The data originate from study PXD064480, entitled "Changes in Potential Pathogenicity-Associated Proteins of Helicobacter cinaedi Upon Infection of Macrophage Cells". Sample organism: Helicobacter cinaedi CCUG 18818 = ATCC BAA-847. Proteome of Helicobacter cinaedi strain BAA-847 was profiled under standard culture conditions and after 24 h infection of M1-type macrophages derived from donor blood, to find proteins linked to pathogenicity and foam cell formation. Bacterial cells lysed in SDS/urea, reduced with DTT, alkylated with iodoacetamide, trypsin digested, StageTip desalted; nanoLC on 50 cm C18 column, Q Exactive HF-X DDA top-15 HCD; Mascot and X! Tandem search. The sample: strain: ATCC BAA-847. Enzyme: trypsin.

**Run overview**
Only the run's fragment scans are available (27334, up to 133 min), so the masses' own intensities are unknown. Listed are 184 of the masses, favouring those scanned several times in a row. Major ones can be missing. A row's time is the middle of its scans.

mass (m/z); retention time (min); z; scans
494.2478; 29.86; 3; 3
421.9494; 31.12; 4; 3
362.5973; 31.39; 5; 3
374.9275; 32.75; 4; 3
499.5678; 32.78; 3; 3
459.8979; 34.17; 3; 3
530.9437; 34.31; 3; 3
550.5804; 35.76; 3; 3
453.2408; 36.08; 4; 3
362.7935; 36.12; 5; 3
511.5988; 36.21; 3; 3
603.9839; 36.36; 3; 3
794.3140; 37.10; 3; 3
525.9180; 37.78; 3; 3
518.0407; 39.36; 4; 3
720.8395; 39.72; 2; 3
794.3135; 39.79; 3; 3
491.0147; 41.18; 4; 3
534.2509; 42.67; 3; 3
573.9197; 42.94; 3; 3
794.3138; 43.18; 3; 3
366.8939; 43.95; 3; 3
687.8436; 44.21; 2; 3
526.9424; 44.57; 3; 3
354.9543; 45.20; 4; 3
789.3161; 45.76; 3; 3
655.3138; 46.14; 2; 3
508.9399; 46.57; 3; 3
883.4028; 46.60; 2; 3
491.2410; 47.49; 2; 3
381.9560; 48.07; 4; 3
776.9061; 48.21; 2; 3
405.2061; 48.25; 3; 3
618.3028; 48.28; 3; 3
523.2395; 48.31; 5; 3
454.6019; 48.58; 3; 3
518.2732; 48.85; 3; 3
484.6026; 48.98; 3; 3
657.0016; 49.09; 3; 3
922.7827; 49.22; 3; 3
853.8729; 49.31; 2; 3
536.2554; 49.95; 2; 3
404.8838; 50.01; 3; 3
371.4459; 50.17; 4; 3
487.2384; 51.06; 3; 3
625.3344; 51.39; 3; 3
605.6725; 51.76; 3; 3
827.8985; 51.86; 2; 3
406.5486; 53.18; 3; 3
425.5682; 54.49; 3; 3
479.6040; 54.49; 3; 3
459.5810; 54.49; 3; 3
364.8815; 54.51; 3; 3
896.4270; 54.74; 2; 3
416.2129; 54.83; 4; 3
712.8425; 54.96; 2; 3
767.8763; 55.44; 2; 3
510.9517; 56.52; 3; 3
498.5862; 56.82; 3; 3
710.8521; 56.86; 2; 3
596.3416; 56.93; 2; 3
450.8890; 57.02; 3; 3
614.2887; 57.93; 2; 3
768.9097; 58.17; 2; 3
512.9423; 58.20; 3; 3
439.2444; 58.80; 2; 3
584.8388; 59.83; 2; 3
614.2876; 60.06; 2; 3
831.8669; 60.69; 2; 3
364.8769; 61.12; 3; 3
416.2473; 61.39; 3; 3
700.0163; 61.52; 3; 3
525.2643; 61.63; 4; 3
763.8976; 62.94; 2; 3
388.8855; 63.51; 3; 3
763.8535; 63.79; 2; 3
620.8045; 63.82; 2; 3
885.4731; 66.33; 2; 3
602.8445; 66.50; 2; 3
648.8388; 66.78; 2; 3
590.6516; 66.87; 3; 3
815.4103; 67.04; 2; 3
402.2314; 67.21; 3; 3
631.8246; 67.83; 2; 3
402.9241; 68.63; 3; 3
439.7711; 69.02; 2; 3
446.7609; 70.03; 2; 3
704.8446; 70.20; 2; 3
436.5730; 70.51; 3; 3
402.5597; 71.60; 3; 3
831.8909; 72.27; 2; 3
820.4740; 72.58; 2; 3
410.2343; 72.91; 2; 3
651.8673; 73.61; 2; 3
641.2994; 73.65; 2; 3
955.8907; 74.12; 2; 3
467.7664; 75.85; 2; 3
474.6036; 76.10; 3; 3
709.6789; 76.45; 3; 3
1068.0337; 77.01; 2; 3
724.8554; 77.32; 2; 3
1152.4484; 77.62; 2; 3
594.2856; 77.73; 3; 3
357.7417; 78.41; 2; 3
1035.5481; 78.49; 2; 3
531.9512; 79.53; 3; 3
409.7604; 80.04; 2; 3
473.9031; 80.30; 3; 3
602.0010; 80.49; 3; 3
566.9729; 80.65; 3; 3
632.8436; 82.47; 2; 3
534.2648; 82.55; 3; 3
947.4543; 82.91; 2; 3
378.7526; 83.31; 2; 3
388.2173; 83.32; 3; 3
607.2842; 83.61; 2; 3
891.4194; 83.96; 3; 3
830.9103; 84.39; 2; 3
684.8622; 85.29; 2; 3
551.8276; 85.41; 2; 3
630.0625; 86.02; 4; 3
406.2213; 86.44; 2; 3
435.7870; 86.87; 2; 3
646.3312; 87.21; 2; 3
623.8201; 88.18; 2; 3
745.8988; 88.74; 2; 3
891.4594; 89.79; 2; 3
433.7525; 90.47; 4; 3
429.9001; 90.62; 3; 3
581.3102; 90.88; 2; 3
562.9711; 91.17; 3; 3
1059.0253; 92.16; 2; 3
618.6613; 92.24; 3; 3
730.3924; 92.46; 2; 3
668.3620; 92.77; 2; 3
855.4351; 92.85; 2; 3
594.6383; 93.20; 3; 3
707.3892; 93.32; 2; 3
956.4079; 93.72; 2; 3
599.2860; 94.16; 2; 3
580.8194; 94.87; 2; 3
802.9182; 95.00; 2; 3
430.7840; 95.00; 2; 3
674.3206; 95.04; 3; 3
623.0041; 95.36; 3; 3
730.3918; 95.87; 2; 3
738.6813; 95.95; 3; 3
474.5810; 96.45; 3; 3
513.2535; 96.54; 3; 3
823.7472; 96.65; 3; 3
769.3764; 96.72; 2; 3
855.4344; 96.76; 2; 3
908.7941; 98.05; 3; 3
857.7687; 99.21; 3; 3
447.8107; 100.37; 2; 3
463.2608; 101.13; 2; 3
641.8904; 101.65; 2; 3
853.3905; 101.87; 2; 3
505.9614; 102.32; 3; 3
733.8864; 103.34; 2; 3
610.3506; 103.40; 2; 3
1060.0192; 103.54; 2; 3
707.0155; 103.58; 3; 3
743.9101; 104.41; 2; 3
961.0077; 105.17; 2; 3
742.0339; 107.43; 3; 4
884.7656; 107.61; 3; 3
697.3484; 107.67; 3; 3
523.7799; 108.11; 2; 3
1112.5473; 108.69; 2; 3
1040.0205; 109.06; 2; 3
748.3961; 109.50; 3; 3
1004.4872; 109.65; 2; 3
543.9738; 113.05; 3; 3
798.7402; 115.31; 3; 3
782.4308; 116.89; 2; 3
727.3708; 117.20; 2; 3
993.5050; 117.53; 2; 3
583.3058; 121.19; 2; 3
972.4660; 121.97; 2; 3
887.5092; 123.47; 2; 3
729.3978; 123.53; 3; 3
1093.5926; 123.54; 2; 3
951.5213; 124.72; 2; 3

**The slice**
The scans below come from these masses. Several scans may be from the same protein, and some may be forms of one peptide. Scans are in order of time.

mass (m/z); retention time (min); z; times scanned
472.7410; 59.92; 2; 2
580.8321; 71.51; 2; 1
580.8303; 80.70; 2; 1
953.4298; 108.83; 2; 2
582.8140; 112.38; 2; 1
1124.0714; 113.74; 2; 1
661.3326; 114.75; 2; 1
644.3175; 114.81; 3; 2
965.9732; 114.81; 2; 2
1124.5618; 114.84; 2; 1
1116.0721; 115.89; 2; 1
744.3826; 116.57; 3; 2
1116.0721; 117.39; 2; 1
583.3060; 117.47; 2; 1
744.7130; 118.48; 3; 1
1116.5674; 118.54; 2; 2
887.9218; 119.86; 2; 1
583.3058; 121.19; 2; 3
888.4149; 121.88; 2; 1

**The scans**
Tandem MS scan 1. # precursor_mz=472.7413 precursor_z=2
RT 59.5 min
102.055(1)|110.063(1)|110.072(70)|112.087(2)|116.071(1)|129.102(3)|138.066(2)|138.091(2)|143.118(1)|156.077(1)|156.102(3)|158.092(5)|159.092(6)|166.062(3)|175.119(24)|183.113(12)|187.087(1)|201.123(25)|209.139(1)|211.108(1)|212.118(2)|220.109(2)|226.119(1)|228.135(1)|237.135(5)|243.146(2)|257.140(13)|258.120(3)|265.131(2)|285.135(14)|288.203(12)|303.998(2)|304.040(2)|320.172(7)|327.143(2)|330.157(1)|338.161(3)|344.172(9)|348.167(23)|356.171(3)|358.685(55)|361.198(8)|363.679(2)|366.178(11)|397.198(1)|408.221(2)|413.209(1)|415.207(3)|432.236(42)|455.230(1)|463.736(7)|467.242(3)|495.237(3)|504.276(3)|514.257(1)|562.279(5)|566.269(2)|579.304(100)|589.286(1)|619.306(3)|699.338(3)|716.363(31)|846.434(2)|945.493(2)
Assigned peaks: 175.119 y1 | 361.198 y2 | 432.236 y3 | 579.304 y4 | 716.363 y5 | 358.685 y5++ | 408.221 y6++ | 366.178 b3 | 158.092 y1-NH3 | 344.172 y2-NH3 | 415.207 y3-NH3 | 562.279 y4-NH3 | 699.338 y5-NH3 | 211.108 b2-H2O | 348.167 b3-H2O | 495.237 b4-H2O | 566.269 b5-H2O | 102.055 a1 | 201.123 a2 | 463.736 precursor-H2O++ | 209.139 int(VH-CO) | 237.135 int(VH) | 257.140 int(HF-CO) | 285.135 int(HF) | 356.171 int(HFA) | 110.072 imm H | 112.087 imm R-NH3 | 159.092 imm W
Best match: EVHFAWR, 99%
Protein: 26 kDa antigen (ahpC, A0AAI8QGK0)
Probable second peptide in the scan: GGINKVNIDTDLR, charge 3, m/z 472.26; its peaks: 228.135 b3 | 288.203 y2 | 504.276 y4 | 619.306 y5 | 846.434 y7

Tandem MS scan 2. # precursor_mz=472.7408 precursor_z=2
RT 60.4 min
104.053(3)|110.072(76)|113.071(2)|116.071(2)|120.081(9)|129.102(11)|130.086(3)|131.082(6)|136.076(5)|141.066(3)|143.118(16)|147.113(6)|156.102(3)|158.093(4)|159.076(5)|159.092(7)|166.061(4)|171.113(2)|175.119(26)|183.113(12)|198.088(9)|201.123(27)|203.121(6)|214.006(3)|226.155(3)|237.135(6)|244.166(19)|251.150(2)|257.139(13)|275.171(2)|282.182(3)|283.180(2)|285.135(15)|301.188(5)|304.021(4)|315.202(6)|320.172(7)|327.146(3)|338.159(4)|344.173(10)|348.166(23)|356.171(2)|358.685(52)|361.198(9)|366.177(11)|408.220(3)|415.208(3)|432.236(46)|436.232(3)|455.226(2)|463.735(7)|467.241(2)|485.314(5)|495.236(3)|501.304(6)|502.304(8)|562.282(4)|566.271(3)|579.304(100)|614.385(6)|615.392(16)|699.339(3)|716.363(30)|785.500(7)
The same precursor as scan 1. Shared peaks include scan 1's b3, y1, y2, y3, y4, y5, y5++ and y6++.
Assigned peaks: 175.119 y1 | 361.198 y2 | 432.236 y3 | 579.304 y4 | 716.363 y5 | 358.685 y5++ | 408.220 y6++ | 366.177 b3 | 158.093 y1-NH3 | 344.173 y2-NH3 | 415.208 y3-NH3 | 562.282 y4-NH3 | 699.339 y5-NH3 | 348.166 b3-H2O | 495.236 b4-H2O | 566.271 b5-H2O | 201.123 a2 | 463.735 precursor-H2O++ | 237.135 int(VH) | 257.139 int(HF-CO) | 285.135 int(HF) | 356.171 int(HFA) | 110.072 imm H | 120.081 imm F | 159.092 imm W
Best match: EVHFAWR, 99%
Protein: 26 kDa antigen (ahpC, A0AAI8QGK0)

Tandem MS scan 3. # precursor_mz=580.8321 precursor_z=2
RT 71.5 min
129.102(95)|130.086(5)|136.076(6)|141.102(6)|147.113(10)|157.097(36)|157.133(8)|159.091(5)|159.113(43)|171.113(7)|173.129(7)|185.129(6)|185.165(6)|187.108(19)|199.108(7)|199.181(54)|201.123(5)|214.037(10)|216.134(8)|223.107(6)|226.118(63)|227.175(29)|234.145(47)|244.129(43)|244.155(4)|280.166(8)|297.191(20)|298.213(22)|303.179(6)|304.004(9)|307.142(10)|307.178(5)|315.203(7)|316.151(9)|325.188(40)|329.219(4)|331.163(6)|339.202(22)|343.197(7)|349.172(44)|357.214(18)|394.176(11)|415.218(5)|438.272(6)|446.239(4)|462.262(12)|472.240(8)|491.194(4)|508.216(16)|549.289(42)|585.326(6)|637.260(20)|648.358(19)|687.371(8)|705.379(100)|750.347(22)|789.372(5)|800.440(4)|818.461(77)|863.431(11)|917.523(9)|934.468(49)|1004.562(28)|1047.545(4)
Assigned peaks: 147.113 y1 | 234.145 y2 | 349.172 y3 | 549.289 y5 | 648.358 y6 | 705.379 y7 | 818.461 y8 | 917.523 y9 | 1004.562 y10 | 157.097 b2 | 244.129 b3 | 343.197 b4 | 130.086 y1-NH3 | 331.163 y3-H2O | 687.371 y7-H2O | 226.118 b3-H2O | 325.188 b4-H2O | 438.272 b5-H2O | 129.102 a2 | 216.134 a3 | 315.203 a4 | 159.113 int(VS-CO) | 171.113 int(IG) | 173.129 int(SI-CO) | 187.108 int(VS) | 201.123 int(SI) | 316.151 int(SID) | 357.214 int(SVIG) | 415.218 int(VSID)
Best match: GVSVIGVSIDSK, 99%
Protein: 26 kDa antigen (ahpC, A0AAI8QGK0)
Probable second peptide in the scan: IIALIENSC(+57.02)K, charge 2, m/z 580.82; its peaks: 227.175 b2 | 298.213 b3 | 307.142 y2 | 394.176 y3 | 508.216 y4 | 637.260 y5 | 750.347 y6 | 863.431 y7 | 934.468 y8 | 1047.545 y9

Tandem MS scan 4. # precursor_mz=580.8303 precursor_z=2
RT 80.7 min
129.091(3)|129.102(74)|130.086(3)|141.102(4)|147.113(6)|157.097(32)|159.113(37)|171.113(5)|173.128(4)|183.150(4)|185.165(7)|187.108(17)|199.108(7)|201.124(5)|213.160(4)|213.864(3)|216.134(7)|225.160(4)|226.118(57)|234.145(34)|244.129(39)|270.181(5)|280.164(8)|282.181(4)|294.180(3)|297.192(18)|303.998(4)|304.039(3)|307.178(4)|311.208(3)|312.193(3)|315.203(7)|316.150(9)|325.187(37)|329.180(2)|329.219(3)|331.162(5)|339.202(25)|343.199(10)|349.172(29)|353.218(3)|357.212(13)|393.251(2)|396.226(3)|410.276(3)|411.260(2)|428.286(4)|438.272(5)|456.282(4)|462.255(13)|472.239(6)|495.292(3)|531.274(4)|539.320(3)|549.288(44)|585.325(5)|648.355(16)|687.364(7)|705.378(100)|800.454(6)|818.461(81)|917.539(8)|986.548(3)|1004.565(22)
Same precursor as scan 3, but 9 min later. The peaks in common include that scan's y2, y3, y5, y6, y7, y8, y9 and y10.
Assigned peaks: 147.113 y1 | 234.145 y2 | 349.172 y3 | 462.255 y4 | 549.288 y5 | 648.355 y6 | 705.378 y7 | 818.461 y8 | 917.539 y9 | 1004.565 y10 | 157.097 b2 | 244.129 b3 | 343.199 b4 | 456.282 b5 | 130.086 y1-NH3 | 331.162 y3-H2O | 531.274 y5-H2O | 687.364 y7-H2O | 800.454 y8-H2O | 986.548 y10-H2O | 226.118 b3-H2O | 325.187 b4-H2O | 438.272 b5-H2O | 495.292 b6-H2O | 129.102 a2 | 216.134 a3 | 315.203 a4 | 428.286 a5 | 159.113 int(VS-CO) | 171.113 int(IG) | 173.128 int(SI-CO) | 185.165 int(VI-CO) | 187.108 int(VS) | 201.124 int(SI) | 213.160 int(VI) | 270.181 int(VIG) | 316.150 int(SID) | 357.212 int(SVIG)
Best match: GVSVIGVSIDSK, 99%
Protein: 26 kDa antigen (ahpC, A0AAI8QGK0)

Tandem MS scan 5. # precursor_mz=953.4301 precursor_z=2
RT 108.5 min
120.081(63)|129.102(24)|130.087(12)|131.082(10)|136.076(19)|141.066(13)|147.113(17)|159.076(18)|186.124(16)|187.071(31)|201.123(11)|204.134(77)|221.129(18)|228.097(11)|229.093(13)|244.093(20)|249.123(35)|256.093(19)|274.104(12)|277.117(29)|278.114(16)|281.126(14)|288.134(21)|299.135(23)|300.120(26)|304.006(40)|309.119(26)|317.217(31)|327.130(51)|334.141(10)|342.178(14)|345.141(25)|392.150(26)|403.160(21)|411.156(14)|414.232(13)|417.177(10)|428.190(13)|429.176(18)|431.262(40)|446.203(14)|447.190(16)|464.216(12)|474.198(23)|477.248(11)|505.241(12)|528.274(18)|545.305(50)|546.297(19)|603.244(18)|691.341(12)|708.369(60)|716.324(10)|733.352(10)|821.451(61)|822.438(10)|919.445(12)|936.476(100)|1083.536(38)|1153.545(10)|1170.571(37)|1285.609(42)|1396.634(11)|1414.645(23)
Assigned peaks: 147.113 y1 | 204.134 y2 | 317.217 y3 | 431.262 y4 | 545.305 y5 | 708.369 y6 | 821.451 y7 | 936.476 y8 | 1083.536 y9 | 1170.571 y10 | 1285.609 y11 | 1414.645 y12 | 187.071 b2 | 244.093 b3 | 345.141 b4 | 129.102 y1-H2O | 130.087 y1-NH3 | 186.124 y2-H2O | 414.232 y4-NH3 | 528.274 y5-NH3 | 691.341 y6-NH3 | 919.445 y8-NH3 | 1153.545 y10-NH3 | 1396.634 y12-H2O | 327.130 b4-H2O | 474.198 b5-H2O | 603.244 b6-H2O | 159.076 a2 | 221.129 int(TF-CO) | 229.093 int(NN) | 249.123 int(TF) | 256.093 int(DGT-H2O) | 274.104 int(DGT) | 277.117 int(FE) | 278.114 int(YN) | 342.178 int(NNI) | 505.241 int(LYNN) | 120.081 imm F | 136.076 imm Y
Best match: ADGTFEDSFN(+0.98)LYNNIGK, 95%
Protein: 26 kDa antigen (ahpC, A0AAI8QGK0)

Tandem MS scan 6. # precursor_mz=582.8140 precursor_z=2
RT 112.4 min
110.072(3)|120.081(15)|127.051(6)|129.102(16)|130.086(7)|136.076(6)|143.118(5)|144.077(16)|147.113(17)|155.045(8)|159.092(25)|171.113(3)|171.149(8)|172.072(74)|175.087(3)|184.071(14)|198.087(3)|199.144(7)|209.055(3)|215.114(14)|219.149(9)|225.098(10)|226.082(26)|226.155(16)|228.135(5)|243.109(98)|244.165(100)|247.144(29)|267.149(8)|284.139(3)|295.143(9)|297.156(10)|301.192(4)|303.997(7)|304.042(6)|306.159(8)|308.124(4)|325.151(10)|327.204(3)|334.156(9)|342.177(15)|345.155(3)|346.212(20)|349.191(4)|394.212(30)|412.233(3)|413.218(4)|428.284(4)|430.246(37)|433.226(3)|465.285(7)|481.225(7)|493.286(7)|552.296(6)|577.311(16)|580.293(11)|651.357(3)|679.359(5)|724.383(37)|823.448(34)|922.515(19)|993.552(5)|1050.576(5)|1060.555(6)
Assigned peaks: 147.113 y1 | 244.165 y2 | 430.246 y3 | 577.311 y4 | 724.383 y5 | 823.448 y6 | 412.233 y6++ | 922.515 y7 | 993.552 y8 | 1050.576 y9 | 172.072 b2 | 243.109 b3 | 342.177 b4 | 129.102 y1-H2O | 130.086 y1-NH3 | 226.155 y2-H2O | 413.218 y3-NH3 | 155.045 b2-NH3 | 225.098 b3-H2O | 226.082 b3-NH3 | 325.151 b4-NH3 | 144.077 a2 | 215.114 a3 | 143.118 int(AV-CO) | 171.113 int(AV) | 171.149 int(VV-CO) | 199.144 int(VV) | 219.149 int(VF-CO) | 228.135 int(GAV) | 247.144 int(VF) | 267.149 int(FF-CO) | 284.139 int(WP) | 295.143 int(FF) | 306.159 int(FW-CO) | 327.204 int(GAVV) | 334.156 int(FW) | 346.212 int(VVF) | 394.212 int(VFF) | 481.225 int(FFW) | 580.293 int(VFFW) | 120.081 imm F | 159.092 imm W
Best match: NGAVVFFWPK, 99%
Protein: 26 kDa antigen (ahpC, A0AAI8QGK0)

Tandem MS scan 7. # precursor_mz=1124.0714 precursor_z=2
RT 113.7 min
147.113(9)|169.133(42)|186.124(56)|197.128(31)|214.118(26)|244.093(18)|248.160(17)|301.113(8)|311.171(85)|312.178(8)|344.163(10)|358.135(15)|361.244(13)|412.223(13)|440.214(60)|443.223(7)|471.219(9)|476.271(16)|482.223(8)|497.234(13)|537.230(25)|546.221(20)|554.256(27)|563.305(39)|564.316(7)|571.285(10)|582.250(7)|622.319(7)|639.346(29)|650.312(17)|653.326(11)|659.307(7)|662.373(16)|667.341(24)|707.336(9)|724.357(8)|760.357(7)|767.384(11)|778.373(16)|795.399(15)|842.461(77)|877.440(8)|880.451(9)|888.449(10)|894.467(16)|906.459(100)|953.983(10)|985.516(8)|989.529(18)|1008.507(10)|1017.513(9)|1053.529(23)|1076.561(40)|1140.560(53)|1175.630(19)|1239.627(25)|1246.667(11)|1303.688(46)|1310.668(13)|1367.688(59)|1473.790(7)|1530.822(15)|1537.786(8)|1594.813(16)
Assigned peaks: 147.113 y1 | 248.160 y2 | 361.244 y3 | 476.271 y4 | 563.305 y5 | 662.373 y6 | 906.459 y8 | 1053.529 y9 | 1140.560 y10 | 1239.627 y11 | 1310.668 y12 | 1367.688 y13 | 1537.786 y15 | 1594.813 y16 | 1017.513 y20++ | 214.118 b2 | 311.171 b3 | 653.326 b6 | 880.451 b9 | 1008.507 b11 | 842.461 y8-CH4SO | 888.449 y8-H2O | 989.529 y9-CH4SO | 1076.561 y10-CH4SO | 1175.630 y11-CH4SO | 1246.667 y12-CH4SO | 1303.688 y13-CH4SO | 1473.790 y15-CH4SO | 1530.822 y16-CH4SO | 985.516 y20-CH4SO++ | 186.124 a2 | 169.133 int(VP-CO) | 197.128 int(VP) | 244.093 int(NE) | 301.113 int(NEG) | 344.163 int(PM(+15.99)V) | 358.135 int(NEGG) | 440.214 int(PVNE) | 497.234 int(PVNEG) | 546.221 int(PM(+15.99)VSD) | 554.256 int(PVNEGG) | 659.307 int(PM(+15.99)VSDL)
Best match: NVPVNEGGIGAVSFPM(+15.99)VSDLTK, 99%
Protein: 26 kDa antigen (ahpC, A0AAI8QGK0)

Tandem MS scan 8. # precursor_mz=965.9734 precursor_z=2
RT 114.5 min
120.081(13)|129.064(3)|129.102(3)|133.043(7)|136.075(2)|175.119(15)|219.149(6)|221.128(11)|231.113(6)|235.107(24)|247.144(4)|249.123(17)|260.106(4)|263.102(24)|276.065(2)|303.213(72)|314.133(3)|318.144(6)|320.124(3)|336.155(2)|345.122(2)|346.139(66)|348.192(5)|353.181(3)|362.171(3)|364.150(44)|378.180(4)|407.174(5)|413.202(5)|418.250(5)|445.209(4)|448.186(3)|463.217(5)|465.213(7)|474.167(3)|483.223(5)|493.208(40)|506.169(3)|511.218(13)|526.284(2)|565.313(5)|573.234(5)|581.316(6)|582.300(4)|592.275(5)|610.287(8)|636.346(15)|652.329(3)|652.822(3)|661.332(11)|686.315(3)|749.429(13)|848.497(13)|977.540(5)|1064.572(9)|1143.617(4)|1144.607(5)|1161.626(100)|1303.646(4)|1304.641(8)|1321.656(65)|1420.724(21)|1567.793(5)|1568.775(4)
Assigned peaks: 175.119 y1 | 303.213 y2 | 565.313 y4 | 636.346 y5 | 749.429 y6 | 848.497 y7 | 977.540 y8 | 1064.572 y9 | 1161.626 y10 | 581.316 y10++ | 1321.656 y11 | 661.332 y11++ | 1420.724 y12 | 1567.793 y13 | 263.102 b2 | 364.150 b3 | 511.218 b4 | 610.287 b5 | 1143.617 y10-H2O | 1144.607 y10-NH3 | 1303.646 y11-H2O | 1304.641 y11-NH3 | 652.329 y11-H2O++ | 652.822 y11-NH3++ | 346.139 b3-H2O | 493.208 b4-H2O | 592.275 b5-H2O | 235.107 a2 | 336.155 a3 | 483.223 a4 | 219.149 int(FV-CO) | 221.128 int(FT-CO) | 231.113 int(FT-H2O) | 247.144 int(FV) | 249.123 int(FT) | 260.106 int(VC(+57.02)) | 314.133 int(PSE) | 345.122 int(C(+57.02)PS) | 348.192 int(TFV) | 407.174 int(FVC(+57.02)) | 413.202 int(PSEV) | 474.167 int(C(+57.02)PSE) | 526.284 int(PSEVI) | 120.081 imm F | 133.043 imm C(cam)
Best match: DFTFVC(+57.02)PSEVIAFDKR, 99%
Protein: 26 kDa antigen (ahpC, A0AAI8QGK0)

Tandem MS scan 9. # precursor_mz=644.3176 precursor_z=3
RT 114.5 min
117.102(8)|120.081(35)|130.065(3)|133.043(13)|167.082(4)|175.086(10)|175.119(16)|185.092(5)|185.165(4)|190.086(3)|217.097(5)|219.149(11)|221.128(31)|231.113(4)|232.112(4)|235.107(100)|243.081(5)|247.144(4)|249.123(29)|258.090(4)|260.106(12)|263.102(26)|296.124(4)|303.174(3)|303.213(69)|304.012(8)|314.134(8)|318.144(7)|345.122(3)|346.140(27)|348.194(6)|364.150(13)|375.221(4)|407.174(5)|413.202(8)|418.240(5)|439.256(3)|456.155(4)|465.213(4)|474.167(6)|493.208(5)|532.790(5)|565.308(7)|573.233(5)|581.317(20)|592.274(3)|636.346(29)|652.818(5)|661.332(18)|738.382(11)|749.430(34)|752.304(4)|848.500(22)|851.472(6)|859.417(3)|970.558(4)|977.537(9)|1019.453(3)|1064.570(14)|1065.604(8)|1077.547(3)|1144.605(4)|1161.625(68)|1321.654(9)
Same neutral mass as scan 8, in a different charge state and at about the same time. Recurring here: that scan's y6, y7, y8, y9, y10, y10++, y11 and y11++.
Assigned peaks: 175.119 y1 | 303.213 y2 | 418.240 y3 | 565.308 y4 | 636.346 y5 | 749.430 y6 | 375.221 y6++ | 848.500 y7 | 977.537 y8 | 1064.570 y9 | 532.790 y9++ | 1161.625 y10 | 581.317 y10++ | 1321.654 y11 | 661.332 y11++ | 263.102 b2 | 364.150 b3 | 1144.605 y10-NH3 | 652.818 y11-NH3++ | 346.140 b3-H2O | 493.208 b4-H2O | 592.274 b5-H2O | 752.304 b6-H2O | 235.107 a2 | 167.082 int(PS-H2O) | 185.092 int(PS) | 219.149 int(FV-CO) | 221.128 int(FT-CO) | 231.113 int(FT-H2O) | 232.112 int(VC(+57.02)-CO) | 247.144 int(FV) | 249.123 int(FT) | 258.090 int(C(+57.02)P) | 260.106 int(VC(+57.02)) | 296.124 int(PSE-H2O) | 314.134 int(PSE) | 345.122 int(C(+57.02)PS) | 348.194 int(TFV) | 407.174 int(FVC(+57.02)) | 413.202 int(PSEV) | 474.167 int(C(+57.02)PSE) | 120.081 imm F | 133.043 imm C(cam)
Best match: DFTFVC(+57.02)PSEVIAFDKR, 99%
Protein: 26 kDa antigen (ahpC, A0AAI8QGK0)

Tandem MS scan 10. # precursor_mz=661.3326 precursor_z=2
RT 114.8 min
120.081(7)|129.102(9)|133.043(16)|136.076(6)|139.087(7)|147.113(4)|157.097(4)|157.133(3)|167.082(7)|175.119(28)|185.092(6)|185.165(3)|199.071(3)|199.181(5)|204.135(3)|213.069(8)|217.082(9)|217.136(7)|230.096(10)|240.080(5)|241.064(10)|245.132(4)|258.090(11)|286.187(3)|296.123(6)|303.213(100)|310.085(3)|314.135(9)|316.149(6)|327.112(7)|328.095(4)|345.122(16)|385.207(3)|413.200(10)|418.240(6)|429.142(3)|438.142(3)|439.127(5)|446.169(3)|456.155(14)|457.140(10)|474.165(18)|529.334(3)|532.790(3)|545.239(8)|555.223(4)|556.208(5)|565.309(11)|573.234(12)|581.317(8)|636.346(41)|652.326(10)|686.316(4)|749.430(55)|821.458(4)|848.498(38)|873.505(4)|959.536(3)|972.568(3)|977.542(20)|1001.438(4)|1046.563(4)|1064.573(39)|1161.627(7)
Against scan 9, the neutral mass is about 609.28 Da lighter. The peaks in common include that scan's y5, y6, y7, y8, y9, y9++, y10 and y10++.
Assigned peaks: 175.119 y1 | 303.213 y2 | 418.240 y3 | 565.309 y4 | 636.346 y5 | 749.430 y6 | 848.498 y7 | 977.542 y8 | 1064.573 y9 | 532.790 y9++ | 1161.627 y10 | 581.317 y10++ | 258.090 b2 | 345.122 b3 | 474.165 b4 | 573.234 b5 | 686.316 b6 | 286.187 y2-NH3 | 959.536 y8-H2O | 1046.563 y9-H2O | 240.080 b2-H2O | 327.112 b3-H2O | 456.155 b4-H2O | 555.223 b5-H2O | 1001.438 b9-H2O | 133.043 a1 | 230.096 a2 | 446.169 a4 | 545.239 a5 | 652.326 precursor-H2O++ | 157.097 int(PS-CO) | 167.082 int(PS-H2O) | 185.092 int(PS) | 199.071 int(SE-H2O) | 217.082 int(SE) | 296.123 int(PSE-H2O) | 314.135 int(PSE) | 316.149 int(SEV) | 413.200 int(PSEV) | 120.081 imm F
Best match: C(+57.02)PSEVIAFDKR, 99%
Protein: 26 kDa antigen (ahpC, A0AAI8QGK0)

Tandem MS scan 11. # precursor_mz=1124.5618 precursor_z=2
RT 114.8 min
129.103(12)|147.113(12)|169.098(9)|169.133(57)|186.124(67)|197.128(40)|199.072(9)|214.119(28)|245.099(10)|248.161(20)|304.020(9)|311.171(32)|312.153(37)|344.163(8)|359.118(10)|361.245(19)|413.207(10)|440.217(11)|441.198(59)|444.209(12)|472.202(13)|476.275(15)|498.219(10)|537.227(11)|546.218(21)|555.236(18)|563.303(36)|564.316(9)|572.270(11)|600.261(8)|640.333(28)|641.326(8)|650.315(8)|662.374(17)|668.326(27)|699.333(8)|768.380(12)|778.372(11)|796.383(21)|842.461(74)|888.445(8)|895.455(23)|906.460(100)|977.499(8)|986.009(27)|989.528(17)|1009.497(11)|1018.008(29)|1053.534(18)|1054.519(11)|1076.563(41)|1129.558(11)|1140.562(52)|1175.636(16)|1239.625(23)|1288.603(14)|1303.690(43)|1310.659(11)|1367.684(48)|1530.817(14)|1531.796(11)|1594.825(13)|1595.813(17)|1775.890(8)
Against scan 7, the neutral mass is about 0.98 Da heavier. Recurring here: scan 7's y6, y8, y9, y10, y11, y12, y13 and y16. Shifted by that mass, divided by the ion's charge: scan 7's b11 to 1009.497, y20++ to 1018.008.
Assigned peaks: 147.113 y1 | 248.161 y2 | 361.245 y3 | 476.275 y4 | 563.303 y5 | 662.374 y6 | 906.460 y8 | 1053.534 y9 | 1140.562 y10 | 1239.625 y11 | 1310.659 y12 | 1367.684 y13 | 1594.825 y16 | 1018.008 y20++ | 214.119 b2 | 311.171 b3 | 1009.497 b11 | 129.103 y1-H2O | 842.461 y8-CH4SO | 888.445 y8-H2O | 989.528 y9-CH4SO | 1076.563 y10-CH4SO | 1175.636 y11-CH4SO | 1303.690 y13-CH4SO | 1530.817 y16-CH4SO | 986.009 y20-CH4SO++ | 186.124 a2 | 312.153 int(PVN(+0.98)) | 344.163 int(PM(+15.99)V) | 359.118 int(N(+0.98)EGG) | 441.198 int(PVN(+0.98)E) | 498.219 int(PVN(+0.98)EG)
Best match: NVPVN(+0.98)EGGIGAVSFPM(+15.99)VSDLTK, 90%
Protein: 26 kDa antigen (ahpC, A0AAI8QGK0)

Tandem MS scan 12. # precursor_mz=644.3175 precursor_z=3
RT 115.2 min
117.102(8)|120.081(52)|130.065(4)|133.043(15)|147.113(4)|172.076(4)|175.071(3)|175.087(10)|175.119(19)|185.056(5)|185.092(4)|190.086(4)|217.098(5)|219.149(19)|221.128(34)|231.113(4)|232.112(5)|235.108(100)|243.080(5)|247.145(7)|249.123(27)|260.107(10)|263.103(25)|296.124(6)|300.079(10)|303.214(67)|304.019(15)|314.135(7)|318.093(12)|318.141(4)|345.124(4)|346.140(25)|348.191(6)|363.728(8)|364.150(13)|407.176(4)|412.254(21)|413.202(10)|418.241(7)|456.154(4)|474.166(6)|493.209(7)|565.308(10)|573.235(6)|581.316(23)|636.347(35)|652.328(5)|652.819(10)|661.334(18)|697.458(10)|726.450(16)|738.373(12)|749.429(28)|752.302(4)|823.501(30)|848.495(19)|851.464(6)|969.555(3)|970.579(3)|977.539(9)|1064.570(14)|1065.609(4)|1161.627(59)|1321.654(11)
Same precursor as scan 9. The peaks in common include that scan's y6, y7, y8, y9, y10, y10++, y11 and y11++.
Assigned peaks: 175.119 y1 | 303.214 y2 | 418.241 y3 | 565.308 y4 | 636.347 y5 | 749.429 y6 | 848.495 y7 | 977.539 y8 | 1064.570 y9 | 1161.627 y10 | 581.316 y10++ | 1321.654 y11 | 661.334 y11++ | 263.103 b2 | 364.150 b3 | 652.328 y11-H2O++ | 652.819 y11-NH3++ | 346.140 b3-H2O | 493.209 b4-H2O | 752.302 b6-H2O | 235.108 a2 | 185.092 int(PS) | 219.149 int(FV-CO) | 221.128 int(FT-CO) | 231.113 int(FT-H2O) | 232.112 int(VC(+57.02)-CO) | 247.145 int(FV) | 249.123 int(FT) | 260.107 int(VC(+57.02)) | 296.124 int(PSE-H2O) | 314.135 int(PSE) | 345.124 int(C(+57.02)PS) | 348.191 int(TFV) | 407.176 int(FVC(+57.02)) | 413.202 int(PSEV) | 474.166 int(C(+57.02)PSE) | 120.081 imm F | 133.043 imm C(cam)
Best match: DFTFVC(+57.02)PSEVIAFDKR, 99%
Protein: 26 kDa antigen (ahpC, A0AAI8QGK0)

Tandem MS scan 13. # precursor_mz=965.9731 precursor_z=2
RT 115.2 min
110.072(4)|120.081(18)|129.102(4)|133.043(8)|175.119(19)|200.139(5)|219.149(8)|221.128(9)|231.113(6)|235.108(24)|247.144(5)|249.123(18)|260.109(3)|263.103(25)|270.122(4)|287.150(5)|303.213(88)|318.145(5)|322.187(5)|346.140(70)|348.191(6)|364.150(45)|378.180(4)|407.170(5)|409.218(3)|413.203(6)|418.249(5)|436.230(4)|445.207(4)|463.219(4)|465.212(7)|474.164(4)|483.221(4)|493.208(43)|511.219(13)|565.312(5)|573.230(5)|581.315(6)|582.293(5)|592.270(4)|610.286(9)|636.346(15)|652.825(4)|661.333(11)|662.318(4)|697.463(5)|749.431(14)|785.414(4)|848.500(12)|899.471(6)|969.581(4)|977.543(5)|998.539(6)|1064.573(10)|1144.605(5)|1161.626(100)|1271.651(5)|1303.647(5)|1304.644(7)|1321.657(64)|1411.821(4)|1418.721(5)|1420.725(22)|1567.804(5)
The same precursor as scan 8. Recurring here: that scan's y8, y9, y10, y10++, y11, y11++, y12 and y13.
Assigned peaks: 175.119 y1 | 303.213 y2 | 565.312 y4 | 636.346 y5 | 749.431 y6 | 848.500 y7 | 977.543 y8 | 1064.573 y9 | 1161.626 y10 | 581.315 y10++ | 1321.657 y11 | 661.333 y11++ | 1420.725 y12 | 1567.804 y13 | 263.103 b2 | 364.150 b3 | 511.219 b4 | 610.286 b5 | 1144.605 y10-NH3 | 1303.647 y11-H2O | 652.825 y11-NH3++ | 346.140 b3-H2O | 493.208 b4-H2O | 235.108 a2 | 483.221 a4 | 582.293 a5 | 219.149 int(FV-CO) | 221.128 int(FT-CO) | 231.113 int(FT-H2O) | 247.144 int(FV) | 249.123 int(FT) | 260.109 int(VC(+57.02)) | 348.191 int(TFV) | 413.203 int(PSEV) | 474.164 int(C(+57.02)PSE) | 120.081 imm F | 133.043 imm C(cam) | 1304.644 y11-H2O isotope
Best match: DFTFVC(+57.02)PSEVIAFDKR, 99%
Protein: 26 kDa antigen (ahpC, A0AAI8QGK0)

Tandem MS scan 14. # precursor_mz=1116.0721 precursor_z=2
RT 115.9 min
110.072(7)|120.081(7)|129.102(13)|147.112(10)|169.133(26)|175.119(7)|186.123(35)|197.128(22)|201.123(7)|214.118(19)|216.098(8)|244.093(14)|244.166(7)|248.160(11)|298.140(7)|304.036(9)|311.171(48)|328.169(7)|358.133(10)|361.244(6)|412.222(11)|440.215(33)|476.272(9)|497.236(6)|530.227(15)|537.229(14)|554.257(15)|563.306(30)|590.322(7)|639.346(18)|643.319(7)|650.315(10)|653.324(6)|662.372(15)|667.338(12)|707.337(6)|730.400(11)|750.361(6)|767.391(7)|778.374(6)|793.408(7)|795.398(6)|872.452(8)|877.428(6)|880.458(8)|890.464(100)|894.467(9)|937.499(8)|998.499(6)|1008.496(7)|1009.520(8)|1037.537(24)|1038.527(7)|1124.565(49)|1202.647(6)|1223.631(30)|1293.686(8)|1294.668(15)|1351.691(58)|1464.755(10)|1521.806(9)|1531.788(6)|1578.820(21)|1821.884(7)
Relative to scan 7, this peptide measures about 16.00 Da lighter. Shared peaks include that scan's b6, b9, y1, y2, y3, y4, y5 and y6. Moved by the same mass: scan 7's y8 to 890.464, y9 to 1037.537, y10 to 1124.565, y11 to 1223.631, y12 to 1294.668.
Assigned peaks: 147.112 y1 | 248.160 y2 | 361.244 y3 | 476.272 y4 | 563.306 y5 | 662.372 y6 | 793.408 y7 | 890.464 y8 | 1037.537 y9 | 1124.565 y10 | 1223.631 y11 | 1294.668 y12 | 1351.691 y13 | 1521.806 y15 | 1578.820 y16 | 1821.884 y18 | 1009.520 y20++ | 214.118 b2 | 311.171 b3 | 653.324 b6 | 880.458 b9 | 129.102 y1-H2O | 872.452 y8-H2O | 667.338 y13-H2O++ | 186.123 a2 | 169.133 int(VP-CO) | 197.128 int(VP) | 216.098 int(NE-CO) | 244.093 int(NE) | 328.169 int(PMV) | 358.133 int(NEGG) | 440.215 int(PVNE) | 497.236 int(PVNEG) | 530.227 int(PMVSD) | 554.257 int(PVNEGG) | 120.081 imm F
Best match: NVPVNEGGIGAVSFPMVSDLTK, 99%
Protein: 26 kDa antigen (ahpC, A0AAI8QGK0)

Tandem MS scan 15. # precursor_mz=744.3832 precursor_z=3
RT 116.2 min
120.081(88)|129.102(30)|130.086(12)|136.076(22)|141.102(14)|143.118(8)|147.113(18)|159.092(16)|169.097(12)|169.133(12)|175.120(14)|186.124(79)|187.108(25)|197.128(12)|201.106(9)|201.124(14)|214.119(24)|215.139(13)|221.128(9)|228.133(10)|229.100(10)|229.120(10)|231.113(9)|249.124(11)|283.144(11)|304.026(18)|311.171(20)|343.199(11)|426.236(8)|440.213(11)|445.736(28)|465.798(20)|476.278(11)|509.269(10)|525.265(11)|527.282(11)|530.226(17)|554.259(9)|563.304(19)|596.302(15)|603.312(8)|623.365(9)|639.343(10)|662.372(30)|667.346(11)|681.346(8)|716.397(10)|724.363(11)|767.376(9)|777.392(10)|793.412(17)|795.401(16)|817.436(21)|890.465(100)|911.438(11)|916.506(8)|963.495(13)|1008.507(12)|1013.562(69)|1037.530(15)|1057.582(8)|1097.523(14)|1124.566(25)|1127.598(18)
The same neutral mass as scan 14, in a different charge state and at about the same time. The peaks in common include that scan's b3, y1, y5, y6, y7, y8, y9 and y10.
Assigned peaks: 147.113 y1 | 563.304 y5 | 662.372 y6 | 793.412 y7 | 890.465 y8 | 445.736 y8++ | 1037.530 y9 | 1124.566 y10 | 214.119 b2 | 311.171 b3 | 1008.507 b11 | 129.102 y1-H2O | 130.086 y1-NH3 | 603.312 y11-H2O++ | 667.346 y13-H2O++ | 186.124 a2 | 169.097 int(VS-H2O) | 169.133 int(VP-CO) | 187.108 int(VS) | 197.128 int(VP) | 201.106 int(PM-CO) | 201.124 int(DL-CO) | 215.139 int(LT) | 228.133 int(GGI) | 229.100 int(PM) | 229.120 int(DL) | 440.213 int(PVNE) | 530.226 int(PMVSD) | 554.259 int(PVNEGG) | 120.081 imm F
Best match: NVPVNEGGIGAVSFPMVSDLTK, 99%
Protein: 26 kDa antigen (ahpC, A0AAI8QGK0)

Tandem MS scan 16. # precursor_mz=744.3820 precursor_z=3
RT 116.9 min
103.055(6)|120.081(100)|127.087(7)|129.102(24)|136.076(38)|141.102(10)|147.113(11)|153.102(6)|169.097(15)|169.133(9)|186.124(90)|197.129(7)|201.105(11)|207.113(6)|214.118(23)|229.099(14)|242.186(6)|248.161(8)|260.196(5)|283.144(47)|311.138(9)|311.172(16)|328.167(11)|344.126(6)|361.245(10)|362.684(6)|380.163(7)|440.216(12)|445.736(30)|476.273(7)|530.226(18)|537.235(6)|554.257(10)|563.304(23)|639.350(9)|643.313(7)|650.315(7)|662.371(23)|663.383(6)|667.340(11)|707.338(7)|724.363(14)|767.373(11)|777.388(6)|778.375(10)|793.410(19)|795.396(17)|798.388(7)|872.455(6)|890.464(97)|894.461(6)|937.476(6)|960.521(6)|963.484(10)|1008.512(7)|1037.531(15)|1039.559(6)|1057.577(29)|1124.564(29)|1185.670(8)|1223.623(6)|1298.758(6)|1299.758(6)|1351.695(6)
Same precursor as scan 15. Recurring here: scan 15's y1, y5, y6, y7, y8, y8++, y9 and y10.
Assigned peaks: 147.113 y1 | 248.161 y2 | 361.245 y3 | 476.273 y4 | 563.304 y5 | 662.371 y6 | 793.410 y7 | 890.464 y8 | 445.736 y8++ | 1037.531 y9 | 1124.564 y10 | 1223.623 y11 | 1351.695 y13 | 214.118 b2 | 311.172 b3 | 767.373 b8 | 937.476 b10 | 1008.512 b11 | 129.102 y1-H2O | 872.455 y8-H2O | 667.340 y13-H2O++ | 186.124 a2 | 169.133 int(VP-CO) | 197.129 int(VP) | 201.105 int(PM-CO) | 229.099 int(PM) | 328.167 int(PMV) | 440.216 int(PVNE) | 530.226 int(PMVSD) | 554.257 int(PVNEGG) | 643.313 int(PMVSDL) | 120.081 imm F
Best match: NVPVNEGGIGAVSFPMVSDLTK, 99%
Protein: 26 kDa antigen (ahpC, A0AAI8QGK0)

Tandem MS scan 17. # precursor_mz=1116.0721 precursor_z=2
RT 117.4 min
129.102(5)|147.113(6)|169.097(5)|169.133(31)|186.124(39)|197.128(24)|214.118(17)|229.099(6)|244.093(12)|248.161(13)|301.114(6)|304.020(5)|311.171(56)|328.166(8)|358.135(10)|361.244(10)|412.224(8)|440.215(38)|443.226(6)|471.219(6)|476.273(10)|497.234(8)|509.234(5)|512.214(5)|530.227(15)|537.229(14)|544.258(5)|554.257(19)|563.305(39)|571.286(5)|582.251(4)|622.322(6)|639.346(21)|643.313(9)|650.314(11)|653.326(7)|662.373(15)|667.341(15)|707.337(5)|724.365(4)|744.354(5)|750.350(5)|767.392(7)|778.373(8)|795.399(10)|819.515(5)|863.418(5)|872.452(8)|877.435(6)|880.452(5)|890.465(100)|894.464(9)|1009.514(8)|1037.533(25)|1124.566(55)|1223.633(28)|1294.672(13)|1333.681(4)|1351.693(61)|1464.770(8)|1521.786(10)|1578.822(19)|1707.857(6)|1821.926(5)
The same precursor as scan 14. The peaks in common include scan 14's y9, y10, y11, y12, y13, y15, y16 and y20++.
Assigned peaks: 147.113 y1 | 248.161 y2 | 361.244 y3 | 476.273 y4 | 563.305 y5 | 662.373 y6 | 890.465 y8 | 1037.533 y9 | 1124.566 y10 | 1223.633 y11 | 1294.672 y12 | 1351.693 y13 | 1464.770 y14 | 1521.786 y15 | 1578.822 y16 | 1707.857 y17 | 1009.514 y20++ | 214.118 b2 | 311.171 b3 | 653.326 b6 | 880.452 b9 | 129.102 y1-H2O | 872.452 y8-H2O | 1333.681 y13-H2O | 667.341 y13-H2O++ | 863.418 b9-NH3 | 186.124 a2 | 169.133 int(VP-CO) | 197.128 int(VP) | 229.099 int(PM) | 244.093 int(NE) | 301.114 int(NEG) | 358.135 int(NEGG) | 440.215 int(PVNE) | 497.234 int(PVNEG) | 530.227 int(PMVSD) | 554.257 int(PVNEGG) | 643.313 int(PMVSDL)
Best match: NVPVNEGGIGAVSFPMVSDLTK, 99%
Protein: 26 kDa antigen (ahpC, A0AAI8QGK0)

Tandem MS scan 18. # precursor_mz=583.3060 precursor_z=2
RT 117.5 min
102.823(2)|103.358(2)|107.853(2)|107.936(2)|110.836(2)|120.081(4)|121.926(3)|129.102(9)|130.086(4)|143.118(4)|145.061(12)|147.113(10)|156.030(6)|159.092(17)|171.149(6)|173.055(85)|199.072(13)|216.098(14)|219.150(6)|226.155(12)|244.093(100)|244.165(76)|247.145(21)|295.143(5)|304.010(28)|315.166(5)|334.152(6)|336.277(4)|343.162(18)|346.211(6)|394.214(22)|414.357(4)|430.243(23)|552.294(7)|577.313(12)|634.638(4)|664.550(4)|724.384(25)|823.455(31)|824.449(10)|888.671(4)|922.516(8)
Relative to scan 6, the neutral mass is about 0.98 Da heavier. The peaks in common include that scan's y1, y2, y3, y4, y5, y6 and y7. Moved by the same mass: scan 6's b2 to 173.055, b3 to 244.093, b4 to 343.162.
Assigned peaks: 147.113 y1 | 244.165 y2 | 430.243 y3 | 577.313 y4 | 724.384 y5 | 823.455 y6 | 922.516 y7 | 173.055 b2 | 244.093 b3 | 343.162 b4 | 129.102 y1-H2O | 130.086 y1-NH3 | 226.155 y2-H2O | 156.030 b2-NH3 | 145.061 a2 | 216.098 a3 | 315.166 a4 | 219.150 int(VF-CO) | 247.145 int(VF) | 295.143 int(FF) | 346.211 int(VVF) | 394.214 int(VFF) | 120.081 imm F | 159.092 imm W
Best match: N(+0.98)GAVVFFWPK, 95%
Protein: 26 kDa antigen (ahpC, A0AAI8QGK0)

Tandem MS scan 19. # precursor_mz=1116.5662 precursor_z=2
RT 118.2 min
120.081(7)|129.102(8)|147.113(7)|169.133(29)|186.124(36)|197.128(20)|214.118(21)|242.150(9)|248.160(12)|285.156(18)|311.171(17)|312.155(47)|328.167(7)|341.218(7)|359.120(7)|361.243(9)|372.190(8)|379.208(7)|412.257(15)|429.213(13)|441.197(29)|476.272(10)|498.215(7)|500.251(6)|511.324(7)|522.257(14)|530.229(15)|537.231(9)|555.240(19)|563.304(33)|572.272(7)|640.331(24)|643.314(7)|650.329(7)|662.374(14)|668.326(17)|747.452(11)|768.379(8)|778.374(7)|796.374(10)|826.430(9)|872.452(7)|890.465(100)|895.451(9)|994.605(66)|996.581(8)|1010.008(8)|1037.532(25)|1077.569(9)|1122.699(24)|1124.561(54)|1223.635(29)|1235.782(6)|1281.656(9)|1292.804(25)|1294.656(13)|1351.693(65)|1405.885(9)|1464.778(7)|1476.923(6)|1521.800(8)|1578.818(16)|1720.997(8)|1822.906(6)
Compared with scan 14, this peptide measures about 0.99 Da heavier. The peaks in common include that scan's y6, y8, y9, y10, y11, y13, y15 and y16. Shifted by that mass, divided by the ion's charge: scan 14's y20++ to 1010.008.
Assigned peaks: 147.113 y1 | 248.160 y2 | 361.243 y3 | 476.272 y4 | 563.304 y5 | 662.374 y6 | 890.465 y8 | 1037.532 y9 | 1124.561 y10 | 1223.635 y11 | 1351.693 y13 | 1464.778 y14 | 1521.800 y15 | 1578.818 y16 | 1010.008 y20++ | 214.118 b2 | 311.171 b3 | 129.102 y1-H2O | 872.452 y8-H2O | 186.124 a2 | 169.133 int(VP-CO) | 197.128 int(VP) | 242.150 int(IGA) | 285.156 int(GGIG) | 312.155 int(PVN(+0.98)) | 328.167 int(PMV) | 341.218 int(IGAV) | 359.120 int(N(+0.98)EGG) | 441.197 int(PVN(+0.98)E) | 530.229 int(PMVSD) | 555.240 int(PVN(+0.98)EGG) | 643.314 int(PMVSDL) | 120.081 imm F
Best match: NVPVN(+0.98)EGGIGAVSFPMVSDLTK, 95%
Protein: 26 kDa antigen (ahpC, A0AAI8QGK0)

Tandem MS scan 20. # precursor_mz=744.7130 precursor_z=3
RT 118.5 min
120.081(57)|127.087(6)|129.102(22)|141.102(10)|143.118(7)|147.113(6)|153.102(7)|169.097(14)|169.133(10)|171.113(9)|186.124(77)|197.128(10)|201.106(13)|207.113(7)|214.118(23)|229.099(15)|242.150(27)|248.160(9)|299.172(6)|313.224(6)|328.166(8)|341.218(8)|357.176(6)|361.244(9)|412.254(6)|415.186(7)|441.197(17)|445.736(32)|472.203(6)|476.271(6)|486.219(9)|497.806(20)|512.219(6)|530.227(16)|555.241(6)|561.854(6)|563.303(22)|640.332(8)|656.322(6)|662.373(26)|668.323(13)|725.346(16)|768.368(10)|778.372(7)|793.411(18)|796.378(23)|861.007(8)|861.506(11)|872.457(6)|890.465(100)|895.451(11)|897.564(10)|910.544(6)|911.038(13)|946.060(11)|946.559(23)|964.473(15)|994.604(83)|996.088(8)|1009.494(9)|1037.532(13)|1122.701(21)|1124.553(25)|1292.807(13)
Same neutral mass as scan 19, at another charge and at about the same time. The peaks in common include scan 19's y1, y2, y3, y4, y5, y6, y8 and y9.
Assigned peaks: 147.113 y1 | 248.160 y2 | 361.244 y3 | 476.271 y4 | 563.303 y5 | 662.373 y6 | 793.411 y7 | 890.465 y8 | 445.736 y8++ | 1037.532 y9 | 214.118 b2 | 1009.494 b11 | 129.102 y1-H2O | 872.457 y8-H2O | 186.124 a2 | 143.118 int(GI-CO) | 169.133 int(VP-CO) | 171.113 int(GI) | 197.128 int(VP) | 201.106 int(PM-CO) | 229.099 int(PM) | 242.150 int(IGA) | 299.172 int(GIGA) | 328.166 int(PMV) | 341.218 int(IGAV) | 357.176 int(EGGI) | 441.197 int(PVN(+0.98)E) | 530.227 int(PMVSD) | 555.241 int(PVN(+0.98)EGG) | 120.081 imm F
Best match: NVPVN(+0.98)EGGIGAVSFPMVSDLTK, 85%
Protein: 26 kDa antigen (ahpC, A0AAI8QGK0)

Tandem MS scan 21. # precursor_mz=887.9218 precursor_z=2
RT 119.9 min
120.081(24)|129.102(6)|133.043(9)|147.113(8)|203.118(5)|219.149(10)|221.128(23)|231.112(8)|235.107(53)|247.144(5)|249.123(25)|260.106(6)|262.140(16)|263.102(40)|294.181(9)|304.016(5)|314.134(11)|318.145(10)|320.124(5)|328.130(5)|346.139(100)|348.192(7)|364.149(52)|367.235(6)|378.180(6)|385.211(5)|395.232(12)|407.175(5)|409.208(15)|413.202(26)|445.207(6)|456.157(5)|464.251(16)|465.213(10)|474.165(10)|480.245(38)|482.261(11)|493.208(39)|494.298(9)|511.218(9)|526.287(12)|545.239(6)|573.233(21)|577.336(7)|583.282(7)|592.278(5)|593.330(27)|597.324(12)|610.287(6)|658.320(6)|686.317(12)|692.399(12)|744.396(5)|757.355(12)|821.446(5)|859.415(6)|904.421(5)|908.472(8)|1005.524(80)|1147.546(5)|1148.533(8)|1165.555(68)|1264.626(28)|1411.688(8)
Against scan 12, the neutral mass is about 156.10 Da lighter. The peaks in common include scan 12's b2 and b3. Moved by the same mass: scan 12's y2 to 147.113 (y1 here), y3 to 262.140 (y2 here), y4 to 409.208 (y3 here), y5 to 480.245 (y4 here), y6 to 593.330 (y5 here).
Assigned peaks: 147.113 y1 | 262.140 y2 | 409.208 y3 | 480.245 y4 | 593.330 y5 | 692.399 y6 | 821.446 y7 | 908.472 y8 | 1005.524 y9 | 1165.555 y10 | 583.282 y10++ | 1264.626 y11 | 1411.688 y12 | 263.102 b2 | 364.149 b3 | 511.218 b4 | 610.287 b5 | 129.102 y1-H2O | 1147.546 y10-H2O | 1148.533 y10-NH3 | 346.139 b3-H2O | 493.208 b4-H2O | 592.278 b5-H2O | 235.107 a2 | 219.149 int(FV-CO) | 221.128 int(FT-CO) | 231.112 int(FT-H2O) | 247.144 int(FV) | 249.123 int(FT) | 260.106 int(VC(+57.02)) | 314.134 int(PSE) | 348.192 int(TFV) | 407.175 int(FVC(+57.02)) | 413.202 int(PSEV) | 474.165 int(C(+57.02)PSE) | 526.287 int(PSEVI) | 597.324 int(PSEVIA) | 120.081 imm F | 133.043 imm C(cam)
Best match: DFTFVC(+57.02)PSEVIAFDK, 99%
Protein: 26 kDa antigen (ahpC, A0AAI8QGK0)

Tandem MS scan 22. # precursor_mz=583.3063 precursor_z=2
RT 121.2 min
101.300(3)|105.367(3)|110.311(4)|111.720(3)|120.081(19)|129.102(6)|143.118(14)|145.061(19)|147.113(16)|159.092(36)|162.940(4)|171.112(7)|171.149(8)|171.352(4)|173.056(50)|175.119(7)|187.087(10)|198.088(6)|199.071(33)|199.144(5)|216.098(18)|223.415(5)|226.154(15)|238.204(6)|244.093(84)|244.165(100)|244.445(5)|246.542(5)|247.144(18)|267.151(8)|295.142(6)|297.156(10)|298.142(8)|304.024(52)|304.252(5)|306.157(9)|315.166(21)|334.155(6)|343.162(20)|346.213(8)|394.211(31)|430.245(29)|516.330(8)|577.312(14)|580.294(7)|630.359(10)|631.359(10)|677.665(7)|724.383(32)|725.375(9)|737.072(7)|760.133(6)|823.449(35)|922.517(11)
Same precursor as scan 18, but 4 min later. Recurring here: scan 18's b4, y1, y2, y3, y4, y5, y6 and y7.
Assigned peaks: 147.113 y1 | 244.165 y2 | 430.245 y3 | 577.312 y4 | 724.383 y5 | 823.449 y6 | 922.517 y7 | 173.056 b2 | 244.093 b3 | 343.162 b4 | 129.102 y1-H2O | 226.154 y2-H2O | 145.061 a2 | 216.098 a3 | 315.166 a4 | 143.118 int(AV-CO) | 171.112 int(AV) | 171.149 int(VV-CO) | 199.144 int(VV) | 247.144 int(VF) | 267.151 int(FF-CO) | 295.142 int(FF) | 334.155 int(FW) | 346.213 int(VVF) | 394.211 int(VFF) | 580.294 int(VFFW) | 120.081 imm F | 159.092 imm W
Best match: N(+0.98)GAVVFFWPK, 98%
Protein: 26 kDa antigen (ahpC, A0AAI8QGK0)

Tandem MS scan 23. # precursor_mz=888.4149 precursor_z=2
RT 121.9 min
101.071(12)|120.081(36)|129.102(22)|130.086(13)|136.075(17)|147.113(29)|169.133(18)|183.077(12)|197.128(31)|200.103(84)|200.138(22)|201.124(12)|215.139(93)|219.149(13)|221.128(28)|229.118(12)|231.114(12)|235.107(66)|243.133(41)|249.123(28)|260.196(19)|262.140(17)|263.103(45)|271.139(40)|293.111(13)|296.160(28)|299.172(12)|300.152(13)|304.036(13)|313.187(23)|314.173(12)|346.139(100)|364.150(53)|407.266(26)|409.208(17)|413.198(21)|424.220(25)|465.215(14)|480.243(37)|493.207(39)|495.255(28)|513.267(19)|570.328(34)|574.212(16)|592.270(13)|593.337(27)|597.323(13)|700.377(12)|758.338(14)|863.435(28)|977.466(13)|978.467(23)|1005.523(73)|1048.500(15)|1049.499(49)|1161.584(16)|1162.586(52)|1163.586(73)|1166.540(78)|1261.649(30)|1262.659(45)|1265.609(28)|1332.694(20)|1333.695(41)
Assigned peaks: 147.113 y1 | 262.140 y2 | 409.208 y3 | 480.243 y4 | 1005.523 y9 | 263.103 b2 | 364.150 b3 | 129.102 y1-H2O | 130.086 y1-NH3 | 346.139 b3-H2O | 493.207 b4-H2O | 592.270 b5-H2O | 235.107 a2 | 597.323 int(PSEVIA) | 120.081 imm F
Best match: DFTFVC(+57.02)PSEVIAFDK isolated at M+1, 90%
Protein: 26 kDa antigen (ahpC, A0AAI8QGK0)

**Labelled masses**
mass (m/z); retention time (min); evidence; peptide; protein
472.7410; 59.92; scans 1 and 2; EVHFAWR; ahpC
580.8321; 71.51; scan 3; GVSVIGVSIDSK; ahpC
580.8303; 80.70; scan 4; GVSVIGVSIDSK; ahpC
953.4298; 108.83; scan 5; ADGTFEDSFN(+0.98)LYNNIGK; ahpC
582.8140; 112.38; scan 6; NGAVVFFWPK; ahpC
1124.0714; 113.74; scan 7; NVPVNEGGIGAVSFPM(+15.99)VSDLTK; ahpC
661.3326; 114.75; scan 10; C(+57.02)PSEVIAFDKR; ahpC
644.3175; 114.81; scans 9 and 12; DFTFVC(+57.02)PSEVIAFDKR; ahpC
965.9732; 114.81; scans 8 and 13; DFTFVC(+57.02)PSEVIAFDKR; ahpC
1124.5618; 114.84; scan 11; NVPVN(+0.98)EGGIGAVSFPM(+15.99)VSDLTK; ahpC
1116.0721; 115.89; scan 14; NVPVNEGGIGAVSFPMVSDLTK; ahpC
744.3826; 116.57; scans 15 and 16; NVPVNEGGIGAVSFPMVSDLTK; ahpC
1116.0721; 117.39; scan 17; NVPVNEGGIGAVSFPMVSDLTK; ahpC
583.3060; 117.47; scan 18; N(+0.98)GAVVFFWPK; ahpC
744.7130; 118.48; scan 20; NVPVN(+0.98)EGGIGAVSFPMVSDLTK; ahpC
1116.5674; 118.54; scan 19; NVPVN(+0.98)EGGIGAVSFPMVSDLTK; ahpC
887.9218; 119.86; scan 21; DFTFVC(+57.02)PSEVIAFDK; ahpC
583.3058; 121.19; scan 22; N(+0.98)GAVVFFWPK; ahpC
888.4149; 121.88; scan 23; DFTFVC(+57.02)PSEVIAFDK isolated at M+1; ahpC

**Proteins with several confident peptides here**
- Scans 1, 2, 3, 4, 5, 6, 7, 8, 9, 10, 11, 12, 13, 14, 15, 16, 17, 18, 19, 20, 21, 22 and 23: 8 peptides of 26 kDa antigen (ahpC, A0AAI8QGK0). These scans cover residues 17-59 and 67-107 of its 198 residues.